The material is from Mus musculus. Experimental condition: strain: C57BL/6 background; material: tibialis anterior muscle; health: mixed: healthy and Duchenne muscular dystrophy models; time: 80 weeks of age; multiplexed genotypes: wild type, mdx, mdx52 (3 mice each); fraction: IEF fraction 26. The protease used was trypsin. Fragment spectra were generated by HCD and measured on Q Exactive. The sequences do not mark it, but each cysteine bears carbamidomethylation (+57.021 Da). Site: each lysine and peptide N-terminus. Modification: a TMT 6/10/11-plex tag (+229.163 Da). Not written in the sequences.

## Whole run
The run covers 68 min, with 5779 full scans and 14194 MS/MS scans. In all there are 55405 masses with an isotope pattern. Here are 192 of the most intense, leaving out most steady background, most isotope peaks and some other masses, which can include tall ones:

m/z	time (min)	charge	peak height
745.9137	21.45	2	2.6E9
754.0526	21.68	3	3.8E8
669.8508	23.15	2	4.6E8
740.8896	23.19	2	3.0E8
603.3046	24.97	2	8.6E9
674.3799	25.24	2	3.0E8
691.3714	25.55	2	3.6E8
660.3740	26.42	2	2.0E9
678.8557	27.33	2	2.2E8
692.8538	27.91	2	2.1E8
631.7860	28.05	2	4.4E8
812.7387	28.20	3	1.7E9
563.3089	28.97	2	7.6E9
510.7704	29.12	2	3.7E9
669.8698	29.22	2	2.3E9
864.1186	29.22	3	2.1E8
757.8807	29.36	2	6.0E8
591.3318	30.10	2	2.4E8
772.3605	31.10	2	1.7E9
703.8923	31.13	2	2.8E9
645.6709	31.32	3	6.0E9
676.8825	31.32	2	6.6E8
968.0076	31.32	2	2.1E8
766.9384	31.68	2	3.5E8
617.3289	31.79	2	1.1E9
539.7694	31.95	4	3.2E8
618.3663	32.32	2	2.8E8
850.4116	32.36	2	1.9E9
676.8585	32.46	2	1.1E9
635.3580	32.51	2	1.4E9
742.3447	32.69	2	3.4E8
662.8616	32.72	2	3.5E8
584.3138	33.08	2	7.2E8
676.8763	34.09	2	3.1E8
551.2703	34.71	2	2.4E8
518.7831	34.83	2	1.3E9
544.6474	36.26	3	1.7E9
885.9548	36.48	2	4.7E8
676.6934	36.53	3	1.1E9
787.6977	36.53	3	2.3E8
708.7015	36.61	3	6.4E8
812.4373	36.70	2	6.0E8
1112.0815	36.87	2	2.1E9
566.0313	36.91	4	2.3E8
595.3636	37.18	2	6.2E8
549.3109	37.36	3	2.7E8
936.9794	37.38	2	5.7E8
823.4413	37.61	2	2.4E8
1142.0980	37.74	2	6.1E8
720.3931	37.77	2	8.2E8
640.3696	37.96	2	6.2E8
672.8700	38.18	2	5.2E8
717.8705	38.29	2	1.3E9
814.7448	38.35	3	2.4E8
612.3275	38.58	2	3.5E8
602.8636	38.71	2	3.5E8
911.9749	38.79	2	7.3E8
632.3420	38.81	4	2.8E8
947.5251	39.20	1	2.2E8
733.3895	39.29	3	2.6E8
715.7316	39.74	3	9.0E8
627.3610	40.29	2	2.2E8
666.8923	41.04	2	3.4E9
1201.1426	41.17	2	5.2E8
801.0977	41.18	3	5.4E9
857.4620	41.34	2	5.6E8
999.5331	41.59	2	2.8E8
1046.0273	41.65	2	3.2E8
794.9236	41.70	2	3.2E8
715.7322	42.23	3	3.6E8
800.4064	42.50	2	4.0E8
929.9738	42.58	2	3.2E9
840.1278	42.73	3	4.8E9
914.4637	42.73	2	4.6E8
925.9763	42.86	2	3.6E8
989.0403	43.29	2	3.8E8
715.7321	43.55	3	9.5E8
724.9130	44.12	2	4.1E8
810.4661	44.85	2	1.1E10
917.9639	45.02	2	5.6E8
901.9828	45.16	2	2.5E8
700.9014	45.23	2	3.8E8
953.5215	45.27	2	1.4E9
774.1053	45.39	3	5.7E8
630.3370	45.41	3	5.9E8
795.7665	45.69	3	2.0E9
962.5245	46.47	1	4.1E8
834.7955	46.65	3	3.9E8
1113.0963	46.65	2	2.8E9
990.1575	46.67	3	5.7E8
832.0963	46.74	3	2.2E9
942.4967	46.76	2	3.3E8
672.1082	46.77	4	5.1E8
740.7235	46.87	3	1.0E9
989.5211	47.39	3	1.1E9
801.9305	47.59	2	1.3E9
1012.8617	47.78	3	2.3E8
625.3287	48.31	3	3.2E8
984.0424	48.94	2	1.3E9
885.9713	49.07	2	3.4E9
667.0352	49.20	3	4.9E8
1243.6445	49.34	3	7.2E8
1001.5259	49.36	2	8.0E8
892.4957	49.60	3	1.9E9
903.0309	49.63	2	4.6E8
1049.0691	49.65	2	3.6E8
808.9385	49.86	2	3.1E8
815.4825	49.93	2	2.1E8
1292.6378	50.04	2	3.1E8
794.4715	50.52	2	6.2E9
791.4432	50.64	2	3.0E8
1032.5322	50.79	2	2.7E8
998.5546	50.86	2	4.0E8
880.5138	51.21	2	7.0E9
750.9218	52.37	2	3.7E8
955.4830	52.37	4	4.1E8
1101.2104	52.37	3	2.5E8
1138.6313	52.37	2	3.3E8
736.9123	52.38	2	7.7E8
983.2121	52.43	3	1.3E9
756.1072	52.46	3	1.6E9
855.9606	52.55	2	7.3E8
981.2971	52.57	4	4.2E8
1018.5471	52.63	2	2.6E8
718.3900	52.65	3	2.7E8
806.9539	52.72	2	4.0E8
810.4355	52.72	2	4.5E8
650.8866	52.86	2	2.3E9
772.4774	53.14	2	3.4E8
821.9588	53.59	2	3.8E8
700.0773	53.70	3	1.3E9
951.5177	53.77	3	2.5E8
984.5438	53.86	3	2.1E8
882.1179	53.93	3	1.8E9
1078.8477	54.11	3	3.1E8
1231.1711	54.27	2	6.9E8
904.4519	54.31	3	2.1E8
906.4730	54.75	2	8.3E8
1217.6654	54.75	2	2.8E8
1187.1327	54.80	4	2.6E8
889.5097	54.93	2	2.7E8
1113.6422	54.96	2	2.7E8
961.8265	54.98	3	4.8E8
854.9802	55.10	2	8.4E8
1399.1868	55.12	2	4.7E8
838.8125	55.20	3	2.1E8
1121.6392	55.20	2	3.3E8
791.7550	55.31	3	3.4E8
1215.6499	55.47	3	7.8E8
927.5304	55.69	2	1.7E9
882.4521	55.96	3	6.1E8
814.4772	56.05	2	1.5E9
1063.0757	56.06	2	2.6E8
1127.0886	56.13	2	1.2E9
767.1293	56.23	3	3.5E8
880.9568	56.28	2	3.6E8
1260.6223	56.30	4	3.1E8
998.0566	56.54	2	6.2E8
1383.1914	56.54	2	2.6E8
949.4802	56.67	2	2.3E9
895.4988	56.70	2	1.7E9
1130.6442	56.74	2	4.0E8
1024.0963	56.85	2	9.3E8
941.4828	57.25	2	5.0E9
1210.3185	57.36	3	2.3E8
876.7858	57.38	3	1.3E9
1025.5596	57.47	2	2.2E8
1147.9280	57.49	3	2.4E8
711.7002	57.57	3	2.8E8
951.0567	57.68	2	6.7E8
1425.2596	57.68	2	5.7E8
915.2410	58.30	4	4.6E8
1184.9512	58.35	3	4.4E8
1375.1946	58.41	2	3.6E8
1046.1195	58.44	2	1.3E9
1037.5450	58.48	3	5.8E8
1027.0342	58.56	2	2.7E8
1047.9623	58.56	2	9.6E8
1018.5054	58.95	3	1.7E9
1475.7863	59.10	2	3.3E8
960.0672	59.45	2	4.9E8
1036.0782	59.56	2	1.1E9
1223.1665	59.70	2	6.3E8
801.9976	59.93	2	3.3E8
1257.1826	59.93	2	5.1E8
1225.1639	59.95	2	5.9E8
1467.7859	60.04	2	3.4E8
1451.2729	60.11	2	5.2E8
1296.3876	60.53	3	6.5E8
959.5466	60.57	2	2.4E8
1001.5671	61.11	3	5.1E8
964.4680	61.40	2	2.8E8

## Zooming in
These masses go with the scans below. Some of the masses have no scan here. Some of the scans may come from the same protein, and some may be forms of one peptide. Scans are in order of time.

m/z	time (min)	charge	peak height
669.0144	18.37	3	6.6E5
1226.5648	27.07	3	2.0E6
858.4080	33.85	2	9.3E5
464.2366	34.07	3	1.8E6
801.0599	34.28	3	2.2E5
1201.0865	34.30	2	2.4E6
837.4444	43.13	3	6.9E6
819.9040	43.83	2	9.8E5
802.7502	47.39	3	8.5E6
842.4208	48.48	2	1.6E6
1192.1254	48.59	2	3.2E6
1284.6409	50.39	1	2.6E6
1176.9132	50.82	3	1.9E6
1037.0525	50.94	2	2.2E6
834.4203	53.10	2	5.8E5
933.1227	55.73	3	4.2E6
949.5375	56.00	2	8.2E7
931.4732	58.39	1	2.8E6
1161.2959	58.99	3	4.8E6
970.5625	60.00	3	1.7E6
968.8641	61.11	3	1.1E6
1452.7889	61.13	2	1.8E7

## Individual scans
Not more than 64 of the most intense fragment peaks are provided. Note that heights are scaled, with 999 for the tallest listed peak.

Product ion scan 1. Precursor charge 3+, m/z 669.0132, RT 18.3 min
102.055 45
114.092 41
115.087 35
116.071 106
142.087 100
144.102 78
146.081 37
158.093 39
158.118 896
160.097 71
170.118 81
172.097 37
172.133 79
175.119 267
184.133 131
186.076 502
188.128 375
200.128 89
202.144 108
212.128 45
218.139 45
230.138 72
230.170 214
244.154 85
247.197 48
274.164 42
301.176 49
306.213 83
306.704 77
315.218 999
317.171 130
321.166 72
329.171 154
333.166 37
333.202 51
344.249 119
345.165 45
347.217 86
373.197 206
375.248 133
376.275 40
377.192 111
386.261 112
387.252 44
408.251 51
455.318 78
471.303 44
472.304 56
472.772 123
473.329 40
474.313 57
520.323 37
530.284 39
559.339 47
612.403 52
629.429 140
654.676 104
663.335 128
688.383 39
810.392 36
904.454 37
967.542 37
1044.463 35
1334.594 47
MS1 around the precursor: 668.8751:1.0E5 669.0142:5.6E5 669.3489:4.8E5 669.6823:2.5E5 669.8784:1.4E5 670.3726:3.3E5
Fragment ions:
y3++	315.218
y1+	175.119
cleaved tag	230.170
y3+	629.429
p-NH3+++	663.335
y6++	472.772
y3-NH3++	306.704
y3-NH3+	612.403
y5++	408.251
b3+	559.339
imm E	102.055
b1+	387.252
y7++	530.284
y1-NH3+	158.093
b4+	688.383
b7-NH3+	1044.463
Putative IDs:
1. R(cit)TAEEEDEADPKR [90%]

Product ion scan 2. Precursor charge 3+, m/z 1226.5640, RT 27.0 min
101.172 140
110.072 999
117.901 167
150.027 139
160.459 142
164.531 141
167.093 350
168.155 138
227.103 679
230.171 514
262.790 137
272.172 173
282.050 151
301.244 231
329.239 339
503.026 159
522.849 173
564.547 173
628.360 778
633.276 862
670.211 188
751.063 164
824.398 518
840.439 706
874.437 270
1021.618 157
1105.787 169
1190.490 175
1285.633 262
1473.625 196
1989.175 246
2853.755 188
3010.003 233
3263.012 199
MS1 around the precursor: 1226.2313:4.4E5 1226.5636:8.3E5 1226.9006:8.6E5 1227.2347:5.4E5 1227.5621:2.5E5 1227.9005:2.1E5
Fragment ions:
imm H	110.072
y6+	633.276
b4+	628.360
b6+	840.439
int PE	227.103
cleaved tag	230.171
b1+	329.239
b15++	874.437
b11+	1285.633
a1+	301.244
y2+	272.172
Putative IDs:
1. VGQNPDTASQ(deam)GHPEVQAPSQTGSPEAENGCGSPR at M+1 [20%]
2. VGQNPDTASQ(deam)GHPEVQAPSQTGSPEAEN(deam)GCGSPR [20%]
3. VGQNPDTASQGHPEVQ(deam)APSQTGSPEAENGCGSPR at M+1 [5%]
4. VGQNPDTASQGHPEVQ(deam)APSQTGSPEAEN(deam)GCGSPR [5%]

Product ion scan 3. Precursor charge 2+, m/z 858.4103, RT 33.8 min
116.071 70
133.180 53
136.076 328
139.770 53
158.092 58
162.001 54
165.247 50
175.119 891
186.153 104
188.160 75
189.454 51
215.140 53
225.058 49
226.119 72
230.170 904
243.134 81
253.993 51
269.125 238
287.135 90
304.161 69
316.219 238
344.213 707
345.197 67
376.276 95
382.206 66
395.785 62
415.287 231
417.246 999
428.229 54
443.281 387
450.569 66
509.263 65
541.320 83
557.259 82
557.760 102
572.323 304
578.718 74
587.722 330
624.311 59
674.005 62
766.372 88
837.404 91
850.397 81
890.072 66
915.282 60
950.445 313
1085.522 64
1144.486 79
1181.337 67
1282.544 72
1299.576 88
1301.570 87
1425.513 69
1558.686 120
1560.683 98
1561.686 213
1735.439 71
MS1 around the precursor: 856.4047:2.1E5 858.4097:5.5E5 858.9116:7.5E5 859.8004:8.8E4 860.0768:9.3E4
Fragment ions:
y3+	417.246
cleaved tag	230.170
y1+	175.119
b1+	344.213
b2+	443.281
imm Y	136.076
b6+	950.445
b3+	572.323
a1+	316.219
a2+	415.287
y2-NH3+	287.135
y6+	766.372
b9+	1299.576
int IE	243.134
y9+	1144.486
b9-NH3+	1282.544
y2+	304.161
y1-NH3+	158.092
int IE-CO	215.140
Putative IDs:
1. NVETM(diox)NYADIER [85%]

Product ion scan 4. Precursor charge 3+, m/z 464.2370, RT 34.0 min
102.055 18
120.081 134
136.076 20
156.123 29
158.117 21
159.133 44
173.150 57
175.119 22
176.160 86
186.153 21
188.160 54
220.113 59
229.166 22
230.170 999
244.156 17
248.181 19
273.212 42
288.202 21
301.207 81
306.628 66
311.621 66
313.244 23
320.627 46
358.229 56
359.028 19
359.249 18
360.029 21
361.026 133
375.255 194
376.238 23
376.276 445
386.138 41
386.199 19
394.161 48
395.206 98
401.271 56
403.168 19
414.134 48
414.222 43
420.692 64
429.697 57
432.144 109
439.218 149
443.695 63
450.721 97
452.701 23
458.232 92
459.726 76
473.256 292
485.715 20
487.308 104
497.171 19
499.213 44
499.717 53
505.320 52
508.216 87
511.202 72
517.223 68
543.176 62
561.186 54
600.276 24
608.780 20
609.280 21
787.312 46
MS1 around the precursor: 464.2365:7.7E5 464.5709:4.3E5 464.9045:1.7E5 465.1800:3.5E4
Fragment ions: nothing assigned
Putative IDs: no confident match

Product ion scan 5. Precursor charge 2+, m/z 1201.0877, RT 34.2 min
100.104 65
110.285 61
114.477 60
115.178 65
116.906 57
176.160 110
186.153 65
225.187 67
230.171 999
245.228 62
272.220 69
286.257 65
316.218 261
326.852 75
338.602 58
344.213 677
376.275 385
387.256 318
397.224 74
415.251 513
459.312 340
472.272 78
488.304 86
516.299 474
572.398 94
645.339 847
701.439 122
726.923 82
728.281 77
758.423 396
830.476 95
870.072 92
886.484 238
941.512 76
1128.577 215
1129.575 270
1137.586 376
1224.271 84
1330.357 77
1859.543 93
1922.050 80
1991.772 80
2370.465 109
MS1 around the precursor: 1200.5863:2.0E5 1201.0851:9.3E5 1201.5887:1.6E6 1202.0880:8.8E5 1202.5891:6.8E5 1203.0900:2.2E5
Fragment ions:
cleaved tag	230.171
b4+	645.339
b1+	344.213
b2+	415.251
b3+	516.299
b5+	758.423
y1+	376.275
y2-CH4SO+	459.312
a2+	387.256
a1+	316.218
b6+	886.484
y4-CH4SO+	701.439
y3-CH4SO+	572.398
a3+	488.304
Putative IDs:
1. NATELQNSGM(ox)SEEELM(ox)K [90%]

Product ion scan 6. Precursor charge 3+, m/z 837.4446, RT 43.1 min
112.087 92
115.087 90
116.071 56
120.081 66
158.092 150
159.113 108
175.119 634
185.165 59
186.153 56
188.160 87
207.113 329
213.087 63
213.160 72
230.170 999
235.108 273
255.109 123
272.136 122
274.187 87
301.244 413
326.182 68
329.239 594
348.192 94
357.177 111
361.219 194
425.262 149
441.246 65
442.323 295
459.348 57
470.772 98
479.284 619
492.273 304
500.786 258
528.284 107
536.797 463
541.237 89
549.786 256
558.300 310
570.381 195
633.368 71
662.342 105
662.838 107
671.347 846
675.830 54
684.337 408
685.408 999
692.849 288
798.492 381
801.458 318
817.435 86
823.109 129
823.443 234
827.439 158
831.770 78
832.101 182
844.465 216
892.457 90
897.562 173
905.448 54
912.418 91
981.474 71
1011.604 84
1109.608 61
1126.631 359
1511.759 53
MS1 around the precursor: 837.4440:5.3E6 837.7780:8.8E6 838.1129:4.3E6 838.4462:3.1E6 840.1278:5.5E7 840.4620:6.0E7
Fragment ions:
b4+	685.408
cleaved tag	230.170
y1+	175.119
b1+	329.239
a1+	301.244
y13-NH3++	684.337
b5+	798.492
b8+	1126.631
y10++	558.300
y9-NH3++	492.273
b2+	442.323
y13++	692.849
y9++	500.786
y10-NH3++	549.786
y8+	844.465
b3+	570.381
y3+	361.219
p-NH3+++ M+1	832.101
b6+	897.562
y8-NH3+	827.439
y1-NH3+	158.092
int DR	272.136
int LQD	357.177
imm R-NH3	112.087
y2+	274.187
b7+	1011.604
p-NH3+++	831.770
int LV	213.160
int PD	213.087
b8-NH3+	1109.608
int LV-CO	185.165
Putative IDs:
1. VLQDLVNDGPDDRPAGTR(cit)SVR [45%]

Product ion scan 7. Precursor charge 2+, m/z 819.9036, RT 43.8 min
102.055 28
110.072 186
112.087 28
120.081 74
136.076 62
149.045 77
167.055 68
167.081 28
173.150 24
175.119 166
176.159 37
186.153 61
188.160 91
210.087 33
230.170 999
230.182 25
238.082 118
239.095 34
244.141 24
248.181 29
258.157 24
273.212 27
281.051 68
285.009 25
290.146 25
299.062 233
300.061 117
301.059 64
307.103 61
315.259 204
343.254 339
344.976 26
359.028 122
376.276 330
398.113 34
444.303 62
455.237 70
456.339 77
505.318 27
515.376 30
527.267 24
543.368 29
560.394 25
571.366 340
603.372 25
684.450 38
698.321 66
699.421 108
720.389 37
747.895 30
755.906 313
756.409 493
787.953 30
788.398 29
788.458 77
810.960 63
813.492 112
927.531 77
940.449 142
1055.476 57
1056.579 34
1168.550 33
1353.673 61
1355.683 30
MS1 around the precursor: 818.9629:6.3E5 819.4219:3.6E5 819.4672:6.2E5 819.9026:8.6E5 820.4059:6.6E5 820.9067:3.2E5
Fragment ions:
cleaved tag	230.170
b3+	571.366
b1+	343.254
a1+	315.259
y1+	175.119
b5+	813.492
b6+	927.531
b2+	456.339
b4+	684.450
b7+	1056.579
a3+	543.368
imm E	102.055
imm R-NH3	112.087
y2-CH4SO+	258.157
Putative IDs:
1. LLDLENENM(ox)M(ox)R [99%]

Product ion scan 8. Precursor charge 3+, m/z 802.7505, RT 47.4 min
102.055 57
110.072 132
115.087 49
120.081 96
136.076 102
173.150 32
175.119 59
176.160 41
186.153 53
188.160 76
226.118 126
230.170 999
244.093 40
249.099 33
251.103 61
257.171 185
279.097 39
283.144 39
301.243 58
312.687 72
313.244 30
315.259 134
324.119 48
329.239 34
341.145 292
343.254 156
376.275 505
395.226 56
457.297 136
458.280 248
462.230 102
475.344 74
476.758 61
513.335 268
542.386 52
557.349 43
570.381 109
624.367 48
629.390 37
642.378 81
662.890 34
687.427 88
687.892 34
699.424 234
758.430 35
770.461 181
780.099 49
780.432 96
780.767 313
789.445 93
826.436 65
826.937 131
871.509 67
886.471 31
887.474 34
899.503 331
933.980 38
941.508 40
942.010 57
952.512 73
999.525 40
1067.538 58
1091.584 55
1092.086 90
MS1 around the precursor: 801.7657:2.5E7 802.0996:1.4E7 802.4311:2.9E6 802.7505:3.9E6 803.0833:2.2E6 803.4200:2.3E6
Fragment ions:
cleaved tag	230.170
y1+	376.275
b6+	899.503
int PQD	341.145
y2+	513.335
b4+	699.424
y2++	257.171
b5+	770.461
b1+	343.254
b2+	457.297
a1+	315.259
imm H	110.072
int PQ	226.118
b3+	570.381
imm Y	136.076
imm F	120.081
y4+	789.445
y3+	642.378
y5+	952.512
y3-H2O++	312.687
a6+	871.509
int N(deam)Y-CO	251.103
y5++	476.758
y6+	1067.538
imm E	102.055
y4++	395.226
a3+	542.386
y3-H2O+	624.367
int QD	244.093
int N(deam)Y	279.097
Putative IDs:
1. INLEAEPQDVN(deam)YFEHK at M+1 [85%]

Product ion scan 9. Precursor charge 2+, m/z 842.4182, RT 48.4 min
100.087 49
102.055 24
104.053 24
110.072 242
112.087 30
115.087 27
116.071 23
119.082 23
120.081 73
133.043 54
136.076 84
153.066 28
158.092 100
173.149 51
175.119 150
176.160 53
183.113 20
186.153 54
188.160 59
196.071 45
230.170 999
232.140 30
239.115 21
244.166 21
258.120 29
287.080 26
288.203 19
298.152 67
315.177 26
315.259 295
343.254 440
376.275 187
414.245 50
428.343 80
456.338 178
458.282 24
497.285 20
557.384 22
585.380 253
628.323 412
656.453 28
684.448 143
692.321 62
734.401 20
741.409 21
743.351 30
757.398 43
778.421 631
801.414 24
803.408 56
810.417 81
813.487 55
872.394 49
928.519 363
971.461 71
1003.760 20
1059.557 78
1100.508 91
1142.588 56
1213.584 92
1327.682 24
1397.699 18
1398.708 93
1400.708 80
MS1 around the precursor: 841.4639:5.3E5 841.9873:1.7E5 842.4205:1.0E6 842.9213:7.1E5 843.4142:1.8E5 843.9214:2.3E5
Fragment ions:
cleaved tag	230.170
b1+	343.254
b6+	928.519
a1+	315.259
b3+	585.380
b2+	456.338
y1+	175.119
b4+	684.448
y1-NH3+	158.092
p-CH4SO++	810.417
a2+	428.343
b7+	1059.557
y6-CH4SO+	692.321
b5+	813.487
y4-CH4SO+	414.245
imm R-NH3	112.087
y2+	232.140
a4+	656.453
y3-CH4SO+	315.177
imm M	104.053
imm E	102.055
a3+	557.384
Putative IDs:
1. LIEVEDMM(ox)VM(ox)GR [85%]
2. LIEVEDM(ox)M(ox)VMGR [5%]

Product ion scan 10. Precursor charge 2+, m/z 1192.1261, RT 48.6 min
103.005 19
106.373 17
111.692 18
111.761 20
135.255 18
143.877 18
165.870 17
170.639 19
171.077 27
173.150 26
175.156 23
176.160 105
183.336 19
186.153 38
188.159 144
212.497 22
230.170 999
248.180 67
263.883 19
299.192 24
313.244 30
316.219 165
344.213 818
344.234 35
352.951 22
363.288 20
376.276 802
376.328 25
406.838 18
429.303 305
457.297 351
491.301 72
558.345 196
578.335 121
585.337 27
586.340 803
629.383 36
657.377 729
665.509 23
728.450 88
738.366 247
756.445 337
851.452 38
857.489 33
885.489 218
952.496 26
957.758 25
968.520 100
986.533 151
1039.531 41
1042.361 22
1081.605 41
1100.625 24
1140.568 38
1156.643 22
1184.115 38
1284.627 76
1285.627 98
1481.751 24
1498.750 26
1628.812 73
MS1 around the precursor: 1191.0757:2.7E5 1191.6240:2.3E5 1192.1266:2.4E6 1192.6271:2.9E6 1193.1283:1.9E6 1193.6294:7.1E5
Fragment ions:
cleaved tag	230.170
b1+	344.213
b3+	586.340
y1+	376.276
b4+	657.377
b2+	457.297
b5+	756.445
a2+	429.303
y4+	738.366
b6+	885.489
a3+	558.345
a1+	316.219
b7+	986.533
y3+	578.335
b7-H2O+	968.520
y10+ M+1	1285.627
a5+	728.450
y10+	1284.627
y2+	491.301
b8-H2O+	1081.605
y7+	1039.531
y5+	851.452
y8+	1140.568
a4+	629.383
a6+	857.489
y6+	952.496
y12+	1498.750
b9+	1156.643
Putative IDs:
1. NLEAVETLGSTSTICSDK [99%]

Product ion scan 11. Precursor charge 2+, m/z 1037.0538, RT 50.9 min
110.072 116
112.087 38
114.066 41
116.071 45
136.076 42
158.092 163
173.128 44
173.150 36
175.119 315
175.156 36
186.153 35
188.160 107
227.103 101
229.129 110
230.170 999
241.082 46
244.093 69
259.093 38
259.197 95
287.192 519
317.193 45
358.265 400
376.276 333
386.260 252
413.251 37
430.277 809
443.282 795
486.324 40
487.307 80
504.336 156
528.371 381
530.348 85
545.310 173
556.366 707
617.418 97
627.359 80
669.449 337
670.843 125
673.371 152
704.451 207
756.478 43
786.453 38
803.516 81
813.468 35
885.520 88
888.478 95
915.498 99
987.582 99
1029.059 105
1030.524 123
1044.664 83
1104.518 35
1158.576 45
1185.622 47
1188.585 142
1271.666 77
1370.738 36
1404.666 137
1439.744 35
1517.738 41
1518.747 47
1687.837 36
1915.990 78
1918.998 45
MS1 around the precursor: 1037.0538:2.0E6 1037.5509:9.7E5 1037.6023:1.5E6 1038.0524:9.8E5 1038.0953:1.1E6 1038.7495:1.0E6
Fragment ions:
cleaved tag	230.170
y4+	430.277
b3+	443.282
b4+	556.366
b1+	287.192
a2+	358.265
a4+	528.371
b5+	669.449
y1+	175.119
b2+	386.260
y1-NH3+	158.092
y11+	1188.585
y13+	1404.666
y2-NH3+	229.129
a1+	259.197
y8+	888.478
b7+	885.520
int NE	244.093
y14+ M+1	1518.747
b10+	1185.622
int E(me)D-H2O	241.082
y3+	317.193
b6+	756.478
y14+	1517.738
imm R-NH3	112.087
int E(me)D	259.093
y4-NH3+	413.251
y16+	1687.837
Putative IDs:
1. GVGIISEGNETVE(me)DIAAR [85%]

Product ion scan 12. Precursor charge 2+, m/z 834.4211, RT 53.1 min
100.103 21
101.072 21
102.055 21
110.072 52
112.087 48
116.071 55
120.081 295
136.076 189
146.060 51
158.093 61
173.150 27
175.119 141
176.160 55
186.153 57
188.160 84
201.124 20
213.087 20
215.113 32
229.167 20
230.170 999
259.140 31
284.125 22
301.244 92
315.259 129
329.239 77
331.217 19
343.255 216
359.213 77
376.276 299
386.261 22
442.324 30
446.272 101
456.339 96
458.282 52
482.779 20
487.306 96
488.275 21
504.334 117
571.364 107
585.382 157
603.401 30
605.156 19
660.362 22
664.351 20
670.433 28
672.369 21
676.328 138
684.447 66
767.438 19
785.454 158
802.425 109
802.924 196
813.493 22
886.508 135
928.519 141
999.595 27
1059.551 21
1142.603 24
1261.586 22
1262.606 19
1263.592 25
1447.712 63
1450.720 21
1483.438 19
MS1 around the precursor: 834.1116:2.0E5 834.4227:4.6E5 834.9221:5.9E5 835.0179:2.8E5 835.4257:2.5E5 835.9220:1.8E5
Relative to scan 9, this peptide measures about 15.99 Da lighter. Recurring here: scan 9's b1+, b2+, b3+, b4+, b5+, b6+, b7+ and y1+.
Fragment ions:
cleaved tag	230.170
b1+	343.255
p-CH4SO++ M+1	802.924
b3+	585.382
b6+	928.519
y1+	175.119
y6-CH4SO+	676.328
a1+	315.259
p-CH4SO++	802.425
b2+	456.339
b4+	684.447
y1-NH3+	158.093
imm R-NH3	112.087
y2-NH3+	215.113
b8-CH4SO+	1142.603
b5+	813.493
y11-CH4SO+	1261.586
b7+	1059.551
imm E	102.055
Putative IDs:
1. LIEVEDMM(ox)VMGR [65%]
2. LIEVEDMMVM(ox)GR [20%]
3. LIEVEDM(ox)MVMGR [10%]

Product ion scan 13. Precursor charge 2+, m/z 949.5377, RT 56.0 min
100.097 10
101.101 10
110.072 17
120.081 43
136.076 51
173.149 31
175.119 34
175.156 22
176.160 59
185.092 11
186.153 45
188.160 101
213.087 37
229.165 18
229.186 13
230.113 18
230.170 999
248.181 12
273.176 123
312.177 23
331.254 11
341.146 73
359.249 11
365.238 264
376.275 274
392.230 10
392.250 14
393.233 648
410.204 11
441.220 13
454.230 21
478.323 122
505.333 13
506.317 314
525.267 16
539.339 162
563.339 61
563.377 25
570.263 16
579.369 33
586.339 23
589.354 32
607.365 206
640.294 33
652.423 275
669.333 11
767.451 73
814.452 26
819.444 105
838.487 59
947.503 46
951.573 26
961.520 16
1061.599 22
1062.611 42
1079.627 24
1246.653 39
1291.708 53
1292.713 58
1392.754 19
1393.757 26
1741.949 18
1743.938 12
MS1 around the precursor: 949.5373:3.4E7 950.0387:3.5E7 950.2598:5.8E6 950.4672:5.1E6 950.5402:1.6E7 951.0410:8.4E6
Fragment ions:
cleaved tag	230.170
b1+	393.233
b2+	506.317
y3+	652.423
y1+	376.275
a1+	365.238
b3+	607.365
y2+	539.339
a2+	478.323
b5+	819.444
int PDQ	341.146
y4+	767.451
y5+	838.487
y9+ M+1	1292.713
y9+	1291.708
imm Y	136.076
b6+	947.503
y7-NH3+	1062.611
b9+	1246.653
int PD	213.087
a3+	579.369
int PDQLAD	640.294
b3-H2O+	589.354
y6+	951.573
y10+ M+1	1393.757
y7+	1079.627
int PDQL	454.230
y10+	1392.754
int PDQLA	525.267
y1-NH3+	359.249
int PD-CO	185.092
Putative IDs:
1. YITPDQLADLYK [99%]

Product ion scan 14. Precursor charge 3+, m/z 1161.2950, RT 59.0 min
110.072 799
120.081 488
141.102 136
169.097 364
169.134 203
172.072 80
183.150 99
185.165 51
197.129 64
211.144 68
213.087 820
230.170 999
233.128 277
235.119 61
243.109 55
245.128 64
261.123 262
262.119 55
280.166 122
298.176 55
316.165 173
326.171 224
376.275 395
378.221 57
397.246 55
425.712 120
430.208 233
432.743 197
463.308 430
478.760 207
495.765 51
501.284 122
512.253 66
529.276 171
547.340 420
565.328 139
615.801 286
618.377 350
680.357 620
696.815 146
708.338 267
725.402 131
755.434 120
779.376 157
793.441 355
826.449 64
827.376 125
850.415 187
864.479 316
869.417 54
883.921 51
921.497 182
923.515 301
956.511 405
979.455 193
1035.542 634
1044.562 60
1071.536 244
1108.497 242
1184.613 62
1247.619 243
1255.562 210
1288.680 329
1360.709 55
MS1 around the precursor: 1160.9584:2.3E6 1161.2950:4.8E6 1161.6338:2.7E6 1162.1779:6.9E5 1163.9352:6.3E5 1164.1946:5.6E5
Fragment ions:
cleaved tag	230.170
imm H	110.072
imm F	120.081
y3+	547.340
y8+	956.511
y1+	376.275
y4+	618.377
y9+	1071.536
int PAFN	430.208
int PEV	326.171
y8++	478.760
int PAF	316.165
int PAFNV	529.276
y5+	755.434
y10+	1184.613
y5++	378.221
int AGN	243.109
Putative IDs:
1. HIADLAGN(deam)PEVILPVPAFNVIN(deam)GGSHAGNK [20%]
2. HIADLAGNPEVILPVPAFN(deam)VIN(deam)GGSHAGNK [20%]
3. HIADLAGNPEVILPVPAFNVIN(deam)GGSHAGNK at M+1 [5%]

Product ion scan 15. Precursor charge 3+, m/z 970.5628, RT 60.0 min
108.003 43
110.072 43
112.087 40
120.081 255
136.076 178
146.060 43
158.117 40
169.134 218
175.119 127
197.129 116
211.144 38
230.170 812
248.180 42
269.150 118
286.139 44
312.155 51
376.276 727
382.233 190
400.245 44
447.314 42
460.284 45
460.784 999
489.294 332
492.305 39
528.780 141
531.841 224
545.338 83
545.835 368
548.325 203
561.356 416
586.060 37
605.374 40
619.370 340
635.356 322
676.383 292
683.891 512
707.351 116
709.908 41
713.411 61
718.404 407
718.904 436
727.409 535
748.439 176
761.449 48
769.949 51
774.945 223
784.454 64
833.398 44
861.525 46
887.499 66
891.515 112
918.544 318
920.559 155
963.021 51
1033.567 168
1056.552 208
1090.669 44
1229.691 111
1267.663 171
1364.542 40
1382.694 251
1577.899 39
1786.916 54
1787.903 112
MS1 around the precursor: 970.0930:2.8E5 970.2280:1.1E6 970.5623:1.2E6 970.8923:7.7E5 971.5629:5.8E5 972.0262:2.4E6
Fragment ions:
b4++	460.784
cleaved tag	230.170
y1+	376.276
b9++	727.409
b8++	683.891
b9-H2O++ M+1	718.904
b9-H2O++	718.404
b6++	545.835
b7++	619.370
b5++	489.294
y4+	635.356
y7+	918.544
imm F	120.081
b10-H2O++	774.945
int PV-CO	169.134
y3+	548.325
y5+	748.439
y8+	1033.567
b4+	920.559
int PV	197.129
y10+	1229.691
int PVN(deam)	312.155
y6+	861.525
b6+	1090.669
int DGI	286.139
int LP	211.144
Putative IDs:
1. AKFDGIFESLLPVN(deam)GLLSGDK at M+1 [90%]

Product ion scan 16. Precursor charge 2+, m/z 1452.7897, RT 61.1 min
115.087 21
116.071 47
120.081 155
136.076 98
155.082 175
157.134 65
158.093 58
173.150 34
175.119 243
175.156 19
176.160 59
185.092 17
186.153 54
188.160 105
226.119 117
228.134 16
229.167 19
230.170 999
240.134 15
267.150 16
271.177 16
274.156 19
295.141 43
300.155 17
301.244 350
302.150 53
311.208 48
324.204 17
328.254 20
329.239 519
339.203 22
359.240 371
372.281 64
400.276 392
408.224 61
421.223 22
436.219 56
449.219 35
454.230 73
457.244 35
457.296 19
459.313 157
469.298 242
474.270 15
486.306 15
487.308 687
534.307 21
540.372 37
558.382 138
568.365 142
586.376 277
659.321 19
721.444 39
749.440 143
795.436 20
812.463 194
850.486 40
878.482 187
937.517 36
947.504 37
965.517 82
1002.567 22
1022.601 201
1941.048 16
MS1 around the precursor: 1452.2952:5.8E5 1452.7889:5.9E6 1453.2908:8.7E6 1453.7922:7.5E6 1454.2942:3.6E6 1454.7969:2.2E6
Fragment ions:
cleaved tag	230.170
b3+	487.308
b1+	329.239
b2+	400.276
y3+	359.240
a1+	301.244
b4+	586.376
y1+	175.119
b3-H2O+	469.298
y10+	1022.601
y8+	812.463
b6+	878.482
int PG	155.082
a3+	459.313
imm F	120.081
b5+	749.440
b4-H2O+	568.365
a4+	558.382
int PGA	226.119
imm Y	136.076
b7+	965.517
int NLEP	454.230
a2+	372.281
y1-NH3+	158.093
int PGF	302.150
a6+	850.486
a5+	721.444
b7-H2O+	947.504
a7+	937.517
y4-NH3+	457.244
int PGFF	449.219
int IPGA	339.203
y8-NH3+	795.436
int ALD	300.155
int SP	185.092
y2-NH3+	271.177
int LN	228.134
y4+	474.270
Putative IDs:
1. VASVYESPGFFLNLEPIPGALDALR [99%]

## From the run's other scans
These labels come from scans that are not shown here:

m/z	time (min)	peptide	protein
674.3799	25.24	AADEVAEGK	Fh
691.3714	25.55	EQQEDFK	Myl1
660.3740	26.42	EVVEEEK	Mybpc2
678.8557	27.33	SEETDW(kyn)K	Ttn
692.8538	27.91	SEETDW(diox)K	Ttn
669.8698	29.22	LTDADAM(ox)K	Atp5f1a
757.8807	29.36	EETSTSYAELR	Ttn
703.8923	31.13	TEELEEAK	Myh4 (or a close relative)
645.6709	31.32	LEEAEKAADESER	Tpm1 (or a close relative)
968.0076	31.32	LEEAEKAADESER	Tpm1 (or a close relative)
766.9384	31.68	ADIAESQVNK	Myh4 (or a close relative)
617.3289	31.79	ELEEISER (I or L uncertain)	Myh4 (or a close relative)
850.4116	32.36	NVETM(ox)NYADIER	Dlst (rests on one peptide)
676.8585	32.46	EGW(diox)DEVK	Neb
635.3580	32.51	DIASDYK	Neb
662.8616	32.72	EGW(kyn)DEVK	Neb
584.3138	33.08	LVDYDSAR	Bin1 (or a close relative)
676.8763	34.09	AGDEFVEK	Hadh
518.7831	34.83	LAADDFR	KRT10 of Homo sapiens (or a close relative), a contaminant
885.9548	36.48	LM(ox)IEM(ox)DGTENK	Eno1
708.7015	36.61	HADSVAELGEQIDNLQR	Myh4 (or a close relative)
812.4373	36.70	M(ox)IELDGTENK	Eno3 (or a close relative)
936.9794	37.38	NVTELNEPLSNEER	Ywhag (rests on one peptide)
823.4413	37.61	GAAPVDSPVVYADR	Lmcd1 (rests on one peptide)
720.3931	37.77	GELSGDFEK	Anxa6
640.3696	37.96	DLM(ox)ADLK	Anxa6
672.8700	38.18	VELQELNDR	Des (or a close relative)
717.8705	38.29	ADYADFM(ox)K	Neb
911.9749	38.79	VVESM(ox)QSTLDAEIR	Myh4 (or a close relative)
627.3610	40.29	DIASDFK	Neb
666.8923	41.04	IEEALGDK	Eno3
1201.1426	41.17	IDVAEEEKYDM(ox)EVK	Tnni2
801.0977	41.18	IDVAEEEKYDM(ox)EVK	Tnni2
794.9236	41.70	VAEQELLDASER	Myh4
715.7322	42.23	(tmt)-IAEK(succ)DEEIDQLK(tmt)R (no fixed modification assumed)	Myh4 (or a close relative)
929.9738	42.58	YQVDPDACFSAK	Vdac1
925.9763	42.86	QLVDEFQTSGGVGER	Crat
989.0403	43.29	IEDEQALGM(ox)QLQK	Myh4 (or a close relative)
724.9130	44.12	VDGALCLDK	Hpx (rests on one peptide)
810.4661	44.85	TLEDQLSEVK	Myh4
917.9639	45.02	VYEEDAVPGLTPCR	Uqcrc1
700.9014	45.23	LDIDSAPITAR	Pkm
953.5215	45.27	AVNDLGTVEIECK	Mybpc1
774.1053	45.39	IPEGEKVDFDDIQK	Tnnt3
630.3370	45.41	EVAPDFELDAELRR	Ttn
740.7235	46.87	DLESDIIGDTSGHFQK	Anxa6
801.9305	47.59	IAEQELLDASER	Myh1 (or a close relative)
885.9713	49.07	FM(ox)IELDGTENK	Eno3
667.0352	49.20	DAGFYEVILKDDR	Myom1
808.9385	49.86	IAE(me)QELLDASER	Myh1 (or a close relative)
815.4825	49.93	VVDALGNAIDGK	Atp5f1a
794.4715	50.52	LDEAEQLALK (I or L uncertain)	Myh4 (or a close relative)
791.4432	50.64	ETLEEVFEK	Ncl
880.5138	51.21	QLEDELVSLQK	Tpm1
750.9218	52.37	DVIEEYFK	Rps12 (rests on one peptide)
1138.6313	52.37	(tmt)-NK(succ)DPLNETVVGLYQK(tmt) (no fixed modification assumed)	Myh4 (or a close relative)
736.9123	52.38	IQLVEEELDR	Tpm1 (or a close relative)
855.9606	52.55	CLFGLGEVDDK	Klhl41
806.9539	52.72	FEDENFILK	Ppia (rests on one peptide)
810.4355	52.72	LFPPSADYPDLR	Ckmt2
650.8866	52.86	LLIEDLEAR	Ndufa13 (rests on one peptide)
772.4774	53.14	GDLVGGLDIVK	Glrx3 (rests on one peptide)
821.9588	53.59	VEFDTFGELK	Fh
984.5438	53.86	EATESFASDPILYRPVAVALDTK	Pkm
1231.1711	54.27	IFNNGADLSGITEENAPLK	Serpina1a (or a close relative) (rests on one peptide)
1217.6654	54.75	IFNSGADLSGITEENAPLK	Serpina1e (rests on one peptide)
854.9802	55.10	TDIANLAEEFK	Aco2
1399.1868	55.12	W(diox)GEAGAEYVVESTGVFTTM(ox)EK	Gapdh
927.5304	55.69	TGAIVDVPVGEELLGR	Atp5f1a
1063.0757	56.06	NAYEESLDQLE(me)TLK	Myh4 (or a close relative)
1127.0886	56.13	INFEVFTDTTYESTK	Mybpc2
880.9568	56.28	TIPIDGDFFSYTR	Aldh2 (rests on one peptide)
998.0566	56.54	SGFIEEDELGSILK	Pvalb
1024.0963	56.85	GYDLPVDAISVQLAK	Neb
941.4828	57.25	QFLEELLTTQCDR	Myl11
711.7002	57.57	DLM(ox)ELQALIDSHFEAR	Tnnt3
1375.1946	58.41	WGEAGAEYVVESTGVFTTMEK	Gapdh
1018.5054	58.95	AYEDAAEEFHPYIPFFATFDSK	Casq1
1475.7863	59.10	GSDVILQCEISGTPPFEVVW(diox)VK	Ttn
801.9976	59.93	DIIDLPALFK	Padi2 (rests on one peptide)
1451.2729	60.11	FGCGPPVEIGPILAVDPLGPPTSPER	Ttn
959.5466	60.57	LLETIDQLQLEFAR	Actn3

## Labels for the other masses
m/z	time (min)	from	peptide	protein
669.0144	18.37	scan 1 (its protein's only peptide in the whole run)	R(cit)TAEEEDEADPKR	Ptms (rests on one peptide)
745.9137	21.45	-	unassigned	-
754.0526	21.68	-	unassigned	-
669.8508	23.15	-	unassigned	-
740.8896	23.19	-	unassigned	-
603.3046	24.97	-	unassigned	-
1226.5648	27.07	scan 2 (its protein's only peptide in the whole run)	VGQNPDTASQ(deam)GHPEVQAPSQTGSPEAENGCGSPR at M+1 (only a guess)	Rcsd1, if the peptide is right (rests on one peptide)
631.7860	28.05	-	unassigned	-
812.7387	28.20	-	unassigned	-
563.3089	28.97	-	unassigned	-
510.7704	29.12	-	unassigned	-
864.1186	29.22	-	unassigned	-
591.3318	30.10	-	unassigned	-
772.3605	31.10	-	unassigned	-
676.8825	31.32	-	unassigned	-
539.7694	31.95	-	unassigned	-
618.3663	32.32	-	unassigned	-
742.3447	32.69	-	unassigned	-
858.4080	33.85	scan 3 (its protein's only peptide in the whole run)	NVETM(diox)NYADIER	Dlst (rests on one peptide)
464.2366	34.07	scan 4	unassigned	-
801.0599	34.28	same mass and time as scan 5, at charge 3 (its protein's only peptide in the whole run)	NATELQNSGM(ox)SEEELM(ox)K	Pex19 (rests on one peptide)
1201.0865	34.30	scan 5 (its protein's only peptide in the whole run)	NATELQNSGM(ox)SEEELM(ox)K	Pex19 (rests on one peptide)
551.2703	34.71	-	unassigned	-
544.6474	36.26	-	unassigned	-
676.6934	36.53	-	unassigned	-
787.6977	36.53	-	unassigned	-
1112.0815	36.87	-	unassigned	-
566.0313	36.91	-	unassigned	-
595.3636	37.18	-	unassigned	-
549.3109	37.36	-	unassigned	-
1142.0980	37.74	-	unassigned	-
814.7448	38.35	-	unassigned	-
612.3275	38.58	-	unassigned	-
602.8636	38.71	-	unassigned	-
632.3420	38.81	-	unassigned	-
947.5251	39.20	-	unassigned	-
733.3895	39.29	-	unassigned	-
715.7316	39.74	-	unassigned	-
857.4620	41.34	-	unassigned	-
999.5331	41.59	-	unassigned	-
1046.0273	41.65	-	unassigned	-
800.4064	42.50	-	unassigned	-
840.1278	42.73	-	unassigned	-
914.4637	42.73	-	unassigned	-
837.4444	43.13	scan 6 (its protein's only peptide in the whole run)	VLQDLVNDGPDDRPAGTR(cit)SVR (only a guess)	Pdlim3, if the peptide is right (rests on one peptide)
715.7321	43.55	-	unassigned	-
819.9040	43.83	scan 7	LLDLENENM(ox)M(ox)R	Fmnl3
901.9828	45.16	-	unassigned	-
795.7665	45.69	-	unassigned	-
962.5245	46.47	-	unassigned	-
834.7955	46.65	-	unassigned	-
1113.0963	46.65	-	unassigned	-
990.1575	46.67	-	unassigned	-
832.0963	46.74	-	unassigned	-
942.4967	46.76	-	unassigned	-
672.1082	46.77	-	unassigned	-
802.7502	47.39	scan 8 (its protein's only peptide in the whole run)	INLEAEPQDVN(deam)YFEHK at M+1	Pdlim3 (rests on one peptide)
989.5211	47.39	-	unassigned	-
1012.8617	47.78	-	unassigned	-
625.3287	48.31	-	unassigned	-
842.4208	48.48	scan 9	LIEVEDMM(ox)VM(ox)GR (site uncertain)	Smtnl2
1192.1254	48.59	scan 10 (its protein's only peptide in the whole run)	NLEAVETLGSTSTICSDK	Atp1a2 (or a close relative) (rests on one peptide)
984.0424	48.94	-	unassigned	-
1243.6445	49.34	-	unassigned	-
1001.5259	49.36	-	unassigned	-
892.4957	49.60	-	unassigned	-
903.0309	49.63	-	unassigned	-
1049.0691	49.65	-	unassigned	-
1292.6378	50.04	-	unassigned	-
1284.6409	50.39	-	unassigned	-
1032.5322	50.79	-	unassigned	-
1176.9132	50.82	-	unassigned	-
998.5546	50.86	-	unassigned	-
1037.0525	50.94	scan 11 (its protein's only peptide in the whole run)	GVGIISEGNETVE(me)DIAAR	Atp1a2 (or a close relative) (rests on one peptide)
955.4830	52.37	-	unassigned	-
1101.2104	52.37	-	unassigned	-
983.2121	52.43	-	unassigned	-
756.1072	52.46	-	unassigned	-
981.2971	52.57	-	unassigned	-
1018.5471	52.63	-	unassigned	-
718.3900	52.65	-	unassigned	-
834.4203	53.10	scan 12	LIEVEDMM(ox)VMGR (site uncertain)	Smtnl2
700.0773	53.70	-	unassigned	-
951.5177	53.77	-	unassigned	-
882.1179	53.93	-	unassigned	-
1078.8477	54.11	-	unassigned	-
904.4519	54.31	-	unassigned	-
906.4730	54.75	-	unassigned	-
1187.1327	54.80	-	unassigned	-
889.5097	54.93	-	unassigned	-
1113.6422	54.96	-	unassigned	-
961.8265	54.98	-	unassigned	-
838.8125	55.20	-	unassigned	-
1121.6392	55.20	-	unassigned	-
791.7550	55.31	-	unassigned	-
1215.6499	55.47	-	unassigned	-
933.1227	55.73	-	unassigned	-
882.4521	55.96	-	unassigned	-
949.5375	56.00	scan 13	YITPDQLADLYK	Eno1
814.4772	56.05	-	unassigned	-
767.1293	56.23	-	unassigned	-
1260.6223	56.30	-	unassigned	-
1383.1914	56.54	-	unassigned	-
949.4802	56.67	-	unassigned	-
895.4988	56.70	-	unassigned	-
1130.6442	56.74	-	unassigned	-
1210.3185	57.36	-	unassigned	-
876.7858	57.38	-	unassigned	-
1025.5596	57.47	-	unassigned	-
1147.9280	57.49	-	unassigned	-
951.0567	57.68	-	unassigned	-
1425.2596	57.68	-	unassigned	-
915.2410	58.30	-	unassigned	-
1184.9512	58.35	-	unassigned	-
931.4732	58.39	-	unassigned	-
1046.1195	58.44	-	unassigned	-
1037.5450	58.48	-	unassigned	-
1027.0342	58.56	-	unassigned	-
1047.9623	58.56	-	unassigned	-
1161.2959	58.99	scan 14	HIADLAGN(deam)PEVILPVPAFNVIN(deam)GGSHAGNK (only a guess)	Eno1, if the peptide is right
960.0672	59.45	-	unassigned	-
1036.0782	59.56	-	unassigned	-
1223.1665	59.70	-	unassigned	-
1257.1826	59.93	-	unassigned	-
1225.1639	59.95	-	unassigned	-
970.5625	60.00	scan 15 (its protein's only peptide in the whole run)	AKFDGIFESLLPVN(deam)GLLSGDK at M+1	Eps15l1 (rests on one peptide)
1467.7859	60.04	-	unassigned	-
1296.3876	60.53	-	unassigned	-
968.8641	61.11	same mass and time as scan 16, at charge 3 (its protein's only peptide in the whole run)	VASVYESPGFFLNLEPIPGALDALR	Nt5c (rests on one peptide)
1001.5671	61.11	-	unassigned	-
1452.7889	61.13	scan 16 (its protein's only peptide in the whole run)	VASVYESPGFFLNLEPIPGALDALR	Nt5c (rests on one peptide)
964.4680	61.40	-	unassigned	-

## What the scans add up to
- Scans 10 and 11: 2 peptides of Sodium/potassium-transporting ATPase subunit alpha-2 (Atp1a2, Q6PIE5). These scans cover residues 358-375 and 627-644 of its 1020 residues. Each could also come from a close relative.